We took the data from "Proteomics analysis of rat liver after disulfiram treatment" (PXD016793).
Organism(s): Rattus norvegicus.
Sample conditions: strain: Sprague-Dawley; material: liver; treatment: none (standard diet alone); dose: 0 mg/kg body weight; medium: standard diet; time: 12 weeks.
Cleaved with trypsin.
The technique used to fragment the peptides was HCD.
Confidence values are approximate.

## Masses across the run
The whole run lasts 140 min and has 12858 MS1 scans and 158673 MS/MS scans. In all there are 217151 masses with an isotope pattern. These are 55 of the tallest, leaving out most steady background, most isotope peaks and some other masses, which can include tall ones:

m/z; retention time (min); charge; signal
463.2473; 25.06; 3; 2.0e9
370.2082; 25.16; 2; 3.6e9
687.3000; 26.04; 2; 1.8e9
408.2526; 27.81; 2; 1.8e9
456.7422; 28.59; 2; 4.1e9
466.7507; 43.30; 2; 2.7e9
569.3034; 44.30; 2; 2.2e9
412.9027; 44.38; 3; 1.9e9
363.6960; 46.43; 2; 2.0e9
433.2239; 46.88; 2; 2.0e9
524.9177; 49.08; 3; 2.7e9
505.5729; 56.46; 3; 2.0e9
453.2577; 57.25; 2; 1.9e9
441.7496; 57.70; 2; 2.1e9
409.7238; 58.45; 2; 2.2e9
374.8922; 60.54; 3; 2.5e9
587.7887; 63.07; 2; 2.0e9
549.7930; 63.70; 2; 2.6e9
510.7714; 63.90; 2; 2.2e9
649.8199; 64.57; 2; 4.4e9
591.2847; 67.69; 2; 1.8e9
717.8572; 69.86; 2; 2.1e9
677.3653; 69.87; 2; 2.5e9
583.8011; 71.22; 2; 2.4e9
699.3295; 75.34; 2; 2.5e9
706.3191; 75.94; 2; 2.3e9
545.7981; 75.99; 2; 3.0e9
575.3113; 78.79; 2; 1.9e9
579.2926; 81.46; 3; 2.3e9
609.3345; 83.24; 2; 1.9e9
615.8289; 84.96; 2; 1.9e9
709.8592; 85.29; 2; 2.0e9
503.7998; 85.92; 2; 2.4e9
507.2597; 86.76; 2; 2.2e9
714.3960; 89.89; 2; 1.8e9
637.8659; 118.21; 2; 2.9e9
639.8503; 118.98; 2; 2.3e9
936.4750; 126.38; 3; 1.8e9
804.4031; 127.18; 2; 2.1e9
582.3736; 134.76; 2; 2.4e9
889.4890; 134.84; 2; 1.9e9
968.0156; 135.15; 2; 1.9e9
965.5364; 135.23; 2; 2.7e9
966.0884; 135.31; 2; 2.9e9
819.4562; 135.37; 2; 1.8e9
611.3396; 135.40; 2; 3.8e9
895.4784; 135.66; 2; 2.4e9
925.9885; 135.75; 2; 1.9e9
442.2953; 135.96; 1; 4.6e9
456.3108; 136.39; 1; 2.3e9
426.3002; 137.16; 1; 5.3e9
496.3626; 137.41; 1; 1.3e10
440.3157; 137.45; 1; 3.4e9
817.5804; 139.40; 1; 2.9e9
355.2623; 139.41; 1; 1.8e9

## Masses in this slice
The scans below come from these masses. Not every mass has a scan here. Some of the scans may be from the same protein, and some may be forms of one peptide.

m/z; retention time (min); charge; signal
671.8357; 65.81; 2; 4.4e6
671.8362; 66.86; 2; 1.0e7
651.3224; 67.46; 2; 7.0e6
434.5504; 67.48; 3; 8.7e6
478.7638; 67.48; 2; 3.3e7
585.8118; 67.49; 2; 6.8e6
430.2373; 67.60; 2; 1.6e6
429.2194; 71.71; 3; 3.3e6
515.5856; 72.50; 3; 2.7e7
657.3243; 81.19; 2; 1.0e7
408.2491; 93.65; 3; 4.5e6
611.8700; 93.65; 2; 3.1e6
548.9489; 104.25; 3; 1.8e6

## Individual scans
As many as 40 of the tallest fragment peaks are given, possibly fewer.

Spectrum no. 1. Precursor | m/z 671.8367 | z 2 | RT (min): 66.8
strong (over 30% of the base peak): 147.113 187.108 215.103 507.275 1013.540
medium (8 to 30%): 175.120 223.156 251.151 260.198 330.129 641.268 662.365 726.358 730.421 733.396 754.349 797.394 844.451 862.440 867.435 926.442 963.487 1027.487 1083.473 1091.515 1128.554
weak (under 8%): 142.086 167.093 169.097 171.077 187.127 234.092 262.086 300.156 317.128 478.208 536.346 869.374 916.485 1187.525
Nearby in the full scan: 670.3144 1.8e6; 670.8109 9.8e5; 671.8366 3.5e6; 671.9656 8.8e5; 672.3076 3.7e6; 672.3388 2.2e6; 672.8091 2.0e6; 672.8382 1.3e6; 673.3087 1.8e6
Assignments: 147.11 is y1, 187.11 is a2, 215.10 is b2, 260.20 is y2, 330.13 is b3, 478.21 is int PGEH(cam), 507.28 is y8^2, 536.35 is y4, 641.27 is int PGEH(cam)Y, 730.42 is y5, 754.35 is int PGEH(cam)YI, 916.49 is y7, 1013.54 is y8, 1083.47 is b9, 1128.55 is y9
Proposed sequence: DVDPGEH(cam)YIIK - 0.75 / something else - 0.25

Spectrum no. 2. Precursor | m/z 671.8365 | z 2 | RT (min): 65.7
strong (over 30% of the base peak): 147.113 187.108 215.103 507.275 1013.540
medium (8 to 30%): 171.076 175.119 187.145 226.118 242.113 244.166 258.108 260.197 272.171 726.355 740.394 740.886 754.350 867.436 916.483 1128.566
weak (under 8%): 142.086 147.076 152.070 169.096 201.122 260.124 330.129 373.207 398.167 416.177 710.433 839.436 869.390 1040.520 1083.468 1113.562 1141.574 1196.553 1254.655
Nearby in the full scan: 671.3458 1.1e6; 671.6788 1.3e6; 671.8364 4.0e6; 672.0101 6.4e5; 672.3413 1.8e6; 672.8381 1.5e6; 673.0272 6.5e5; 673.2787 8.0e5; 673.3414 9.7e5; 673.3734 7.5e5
Assignments: 147.11 is y1, 187.11 is a2, 215.10 is b2, 260.20 is y2, 330.13 is b3, 507.28 is y8^2, 754.35 is int PGEH(cam)YI, 916.48 is y7, 1013.54 is y8, 1083.47 is b9, 1128.57 is y9, 1196.55 is b10
Proposed sequence: DVDPGEH(cam)YIIK - 0.70 / DVDPGE(cam)HYIIK - 0.05 / something else - 0.25
Localization is not certain.

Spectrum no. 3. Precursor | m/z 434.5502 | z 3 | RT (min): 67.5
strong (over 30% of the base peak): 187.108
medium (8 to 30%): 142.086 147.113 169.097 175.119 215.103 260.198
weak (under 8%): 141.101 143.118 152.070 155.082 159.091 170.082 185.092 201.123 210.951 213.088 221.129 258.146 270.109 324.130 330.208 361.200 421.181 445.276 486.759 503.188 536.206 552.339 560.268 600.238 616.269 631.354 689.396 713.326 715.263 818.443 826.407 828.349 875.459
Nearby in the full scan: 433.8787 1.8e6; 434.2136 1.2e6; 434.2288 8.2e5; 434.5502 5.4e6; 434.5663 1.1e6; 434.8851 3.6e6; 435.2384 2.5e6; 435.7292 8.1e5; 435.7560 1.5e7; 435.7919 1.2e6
Assignments: 147.11 is y1, 155.08 is int PG, 185.09 is int DP-28, 187.11 is a2, 213.09 is int DP, 215.10 is b2, 260.20 is y2, 270.11 is int DPG, 486.76 is y8^2, 503.19 is int GEH(ox)Y, 600.24 is int PGEH(ox)Y, 689.40 is y5, 713.33 is int PGEH(ox)YI, 818.44 is y6, 875.46 is y7
Proposed sequence: DVDPGEH(ox)YIIK - 0.40 / something else - 0.60

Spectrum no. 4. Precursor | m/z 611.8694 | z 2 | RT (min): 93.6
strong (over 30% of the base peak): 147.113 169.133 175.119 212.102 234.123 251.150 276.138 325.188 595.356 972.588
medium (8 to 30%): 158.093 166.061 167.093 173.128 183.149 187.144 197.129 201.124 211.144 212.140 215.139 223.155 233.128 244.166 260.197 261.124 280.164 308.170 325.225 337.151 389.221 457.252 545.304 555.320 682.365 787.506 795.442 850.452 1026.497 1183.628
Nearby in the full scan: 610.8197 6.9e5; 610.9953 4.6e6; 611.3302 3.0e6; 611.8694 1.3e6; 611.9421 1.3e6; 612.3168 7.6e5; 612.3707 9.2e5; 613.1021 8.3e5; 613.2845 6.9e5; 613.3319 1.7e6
Assignments: 147.11 is y1, 223.16 is a2, 251.15 is b2, 260.20 is y2, 308.17 is b3, 325.19 is int QPV, 555.32 is y10^2, 787.51 is y7, 850.45 is b8, 972.59 is y9
Proposed sequence: LHGQPVAFLLK - 0.99

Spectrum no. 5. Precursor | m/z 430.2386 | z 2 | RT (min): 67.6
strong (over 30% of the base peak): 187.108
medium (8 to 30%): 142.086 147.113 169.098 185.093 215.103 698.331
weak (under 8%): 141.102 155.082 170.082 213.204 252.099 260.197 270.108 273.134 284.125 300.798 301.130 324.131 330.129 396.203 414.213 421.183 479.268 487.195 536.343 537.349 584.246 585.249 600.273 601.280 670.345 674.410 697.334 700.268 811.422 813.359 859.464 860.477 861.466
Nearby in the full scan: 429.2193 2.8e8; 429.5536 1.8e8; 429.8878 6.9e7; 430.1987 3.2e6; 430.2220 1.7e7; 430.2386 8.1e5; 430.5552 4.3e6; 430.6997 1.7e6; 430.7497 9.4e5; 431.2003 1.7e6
Assignments: 147.11 is y1, 260.20 is y2, 324.13 is b3, 487.20 is b4, 536.34 is y4, 600.27 is b5, 859.46 is p
Proposed sequence: GEHYIIK - 0.60 / something else - 0.40

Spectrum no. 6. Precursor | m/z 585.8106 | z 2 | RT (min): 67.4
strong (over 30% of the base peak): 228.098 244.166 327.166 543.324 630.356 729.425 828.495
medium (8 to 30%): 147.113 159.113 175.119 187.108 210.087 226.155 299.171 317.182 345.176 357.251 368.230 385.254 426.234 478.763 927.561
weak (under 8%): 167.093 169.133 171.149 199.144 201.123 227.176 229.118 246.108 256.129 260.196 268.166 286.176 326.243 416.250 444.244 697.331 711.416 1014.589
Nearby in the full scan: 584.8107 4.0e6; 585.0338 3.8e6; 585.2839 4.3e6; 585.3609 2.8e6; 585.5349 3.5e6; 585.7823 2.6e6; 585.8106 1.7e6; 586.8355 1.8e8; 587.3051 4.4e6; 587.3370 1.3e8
Assignments: 147.11 is y1, 187.11 is a2, 260.20 is y2, 478.76 is y8^2
Proposed sequence: VDPGEHYIIK - 0.50 / something else - 0.50

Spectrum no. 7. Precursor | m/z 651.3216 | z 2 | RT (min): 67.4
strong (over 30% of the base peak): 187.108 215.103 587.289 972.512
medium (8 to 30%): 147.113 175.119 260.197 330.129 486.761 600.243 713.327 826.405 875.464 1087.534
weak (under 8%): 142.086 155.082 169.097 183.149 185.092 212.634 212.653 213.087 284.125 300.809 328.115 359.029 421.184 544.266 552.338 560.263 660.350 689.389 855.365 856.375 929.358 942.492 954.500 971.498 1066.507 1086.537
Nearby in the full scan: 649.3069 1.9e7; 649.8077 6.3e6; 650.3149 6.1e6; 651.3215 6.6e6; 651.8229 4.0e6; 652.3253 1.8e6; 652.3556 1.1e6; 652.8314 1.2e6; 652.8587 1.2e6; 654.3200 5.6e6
Assignments: 147.11 is y1, 155.08 is int PG, 185.09 is int DP-28, 187.11 is a2, 213.09 is int DP, 215.10 is b2, 260.20 is y2, 284.13 is int PGE, 330.13 is b3, 486.76 is y8^2, 544.27 is y9^2, 600.24 is int PGEH(ox)Y, 689.39 is y5, 713.33 is int PGEH(ox)YI, 875.46 is y7, 929.36 is b8, 954.50 is y8-18, 972.51 is y8, 1087.53 is y9
Proposed sequence: DVDPGEH(ox)YIIK - 0.40 / something else - 0.60

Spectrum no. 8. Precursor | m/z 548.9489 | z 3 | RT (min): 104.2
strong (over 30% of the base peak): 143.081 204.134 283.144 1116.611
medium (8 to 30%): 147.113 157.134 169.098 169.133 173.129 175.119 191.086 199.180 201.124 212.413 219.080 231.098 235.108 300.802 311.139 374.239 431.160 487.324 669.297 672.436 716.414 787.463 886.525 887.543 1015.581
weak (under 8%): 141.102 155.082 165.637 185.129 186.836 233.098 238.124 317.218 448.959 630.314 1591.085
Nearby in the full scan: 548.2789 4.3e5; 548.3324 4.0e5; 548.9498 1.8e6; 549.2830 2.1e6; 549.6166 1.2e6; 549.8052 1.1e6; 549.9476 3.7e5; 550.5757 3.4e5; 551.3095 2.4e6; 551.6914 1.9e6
Assignments: 147.11 is y1, 191.09 is int SM-28, 204.13 is y2, 219.08 is int SM, 231.10 is int TE, 235.11 is int FS, 283.14 is a2, 311.14 is b2, 317.22 is y3, 374.24 is y4, 487.32 is y5, 672.44 is y6, 787.46 is y7, 886.53 is y8, 1015.58 is y9
Proposed sequence: YFSMTEVDK(cam)LGIGK - 0.75 / something else - 0.25

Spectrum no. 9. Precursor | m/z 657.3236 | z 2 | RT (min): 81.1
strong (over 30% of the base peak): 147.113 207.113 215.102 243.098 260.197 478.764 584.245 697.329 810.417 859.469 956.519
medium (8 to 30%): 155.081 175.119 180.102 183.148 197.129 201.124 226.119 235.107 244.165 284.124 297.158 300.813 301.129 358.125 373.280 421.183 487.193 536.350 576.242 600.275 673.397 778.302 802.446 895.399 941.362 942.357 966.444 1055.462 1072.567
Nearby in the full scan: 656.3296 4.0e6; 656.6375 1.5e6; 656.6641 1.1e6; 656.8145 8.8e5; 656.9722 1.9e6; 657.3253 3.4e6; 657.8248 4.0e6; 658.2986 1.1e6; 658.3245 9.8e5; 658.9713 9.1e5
Assignments: 147.11 is y1, 155.08 is int PG, 215.10 is a2, 243.10 is b2, 260.20 is y2, 284.12 is int PGE, 301.13 is int HY, 358.13 is b3, 373.28 is y3, 421.18 is int PGEH, 478.76 is y8^2, 487.19 is int GEHY, 536.35 is y4, 584.25 is int PGEHY, 673.40 is y5, 697.33 is int PGEHYI, 778.30 is b7, 802.45 is y6, 859.47 is y7, 941.36 is b8, 956.52 is y8
Proposed sequence: (fo)-DVDPGEHYIIK - 0.85 / something else - 0.15

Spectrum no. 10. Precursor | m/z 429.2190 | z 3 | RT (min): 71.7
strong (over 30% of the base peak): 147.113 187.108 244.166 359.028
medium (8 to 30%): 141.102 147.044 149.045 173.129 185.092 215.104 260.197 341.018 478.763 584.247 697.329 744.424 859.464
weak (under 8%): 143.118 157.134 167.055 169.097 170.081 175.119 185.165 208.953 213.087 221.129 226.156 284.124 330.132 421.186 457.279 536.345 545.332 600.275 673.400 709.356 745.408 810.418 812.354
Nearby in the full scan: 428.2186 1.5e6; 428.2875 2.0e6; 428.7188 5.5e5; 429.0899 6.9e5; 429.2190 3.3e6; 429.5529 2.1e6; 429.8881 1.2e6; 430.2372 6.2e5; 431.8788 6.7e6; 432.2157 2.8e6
Relative to scan 9, this peptide measures about 28.00 Da lighter. Shared peaks include scan 9's y1, y2, y4, y5, y7 and y8^2. Moved by the same mass: that scan's b2 to 215.10, b3 to 330.13.
Assignments: 147.11 is y1, 187.11 is a2, 215.10 is b2, 260.20 is y2, 284.12 is int PGE, 330.13 is b3, 421.19 is int PGEH, 478.76 is y8^2, 536.35 is y4, 584.25 is int PGEHY, 673.40 is y5, 697.33 is int PGEHYI, 859.46 is y7
Proposed sequence: DVDPGEHYIIK - 0.99

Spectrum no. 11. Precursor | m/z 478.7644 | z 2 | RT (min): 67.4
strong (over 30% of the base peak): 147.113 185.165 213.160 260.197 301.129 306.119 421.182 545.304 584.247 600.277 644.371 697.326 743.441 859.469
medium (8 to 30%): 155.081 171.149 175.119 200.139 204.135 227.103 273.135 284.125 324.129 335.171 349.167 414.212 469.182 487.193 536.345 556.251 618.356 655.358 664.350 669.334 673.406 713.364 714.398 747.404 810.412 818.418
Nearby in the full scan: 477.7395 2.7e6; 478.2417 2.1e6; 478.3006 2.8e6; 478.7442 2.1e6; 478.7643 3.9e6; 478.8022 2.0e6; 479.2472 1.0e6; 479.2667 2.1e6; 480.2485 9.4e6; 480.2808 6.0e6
Compared with scan 10, the neutral mass is about 329.12 Da lighter. Shared peaks include that scan's y1, y2, y4, y5 and y7.
Assignments: 147.11 is y1, 155.08 is b2, 260.20 is y2, 273.14 is int HY-28, 284.13 is b3, 301.13 is int HY, 306.12 is int GEH-18, 324.13 is int GEH, 349.17 is b6^2, 414.21 is int HYI, 421.18 is b4, 487.19 is int GEHY, 536.35 is y4, 556.25 is a5, 584.25 is b5, 669.33 is a6, 673.41 is y5, 697.33 is b6, 810.41 is b7, 859.47 is y7
Proposed sequence: PGEHYIIK - 0.99

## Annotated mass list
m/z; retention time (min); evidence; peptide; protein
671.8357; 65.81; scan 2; DVDPGEH(cam)YIIK (uncertain); Arg1, if the peptide is right
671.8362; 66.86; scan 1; DVDPGEH(cam)YIIK (uncertain); Arg1, if the peptide is right
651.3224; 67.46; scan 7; DVDPGEH(ox)YIIK (only a guess); Arg1, if the peptide is right
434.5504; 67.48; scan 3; DVDPGEH(ox)YIIK (only a guess); Arg1, if the peptide is right
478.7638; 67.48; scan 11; PGEHYIIK; Arg1
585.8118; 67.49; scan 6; VDPGEHYIIK (uncertain); Arg1, if the peptide is right
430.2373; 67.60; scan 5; GEHYIIK (uncertain); Arg1, if the peptide is right
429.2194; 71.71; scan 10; DVDPGEHYIIK; Arg1
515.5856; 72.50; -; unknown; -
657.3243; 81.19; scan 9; (fo)-DVDPGEHYIIK; Arg1
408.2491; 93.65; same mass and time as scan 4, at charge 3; LHGQPVAFLLK; Arg1
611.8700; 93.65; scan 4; LHGQPVAFLLK; Arg1
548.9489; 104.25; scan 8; YFSMTEVDK(cam)LGIGK (uncertain); Arg1, if the peptide is right

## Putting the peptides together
- Scans 4, 9, 10 and 11: 3 peptides of Arginase-1 (Arg1, P07824). These scans cover residues 140-150 and 181-191 of its 323 residues. Scans 1, 2, 3, 5, 6, 7 and 8 may belong here too.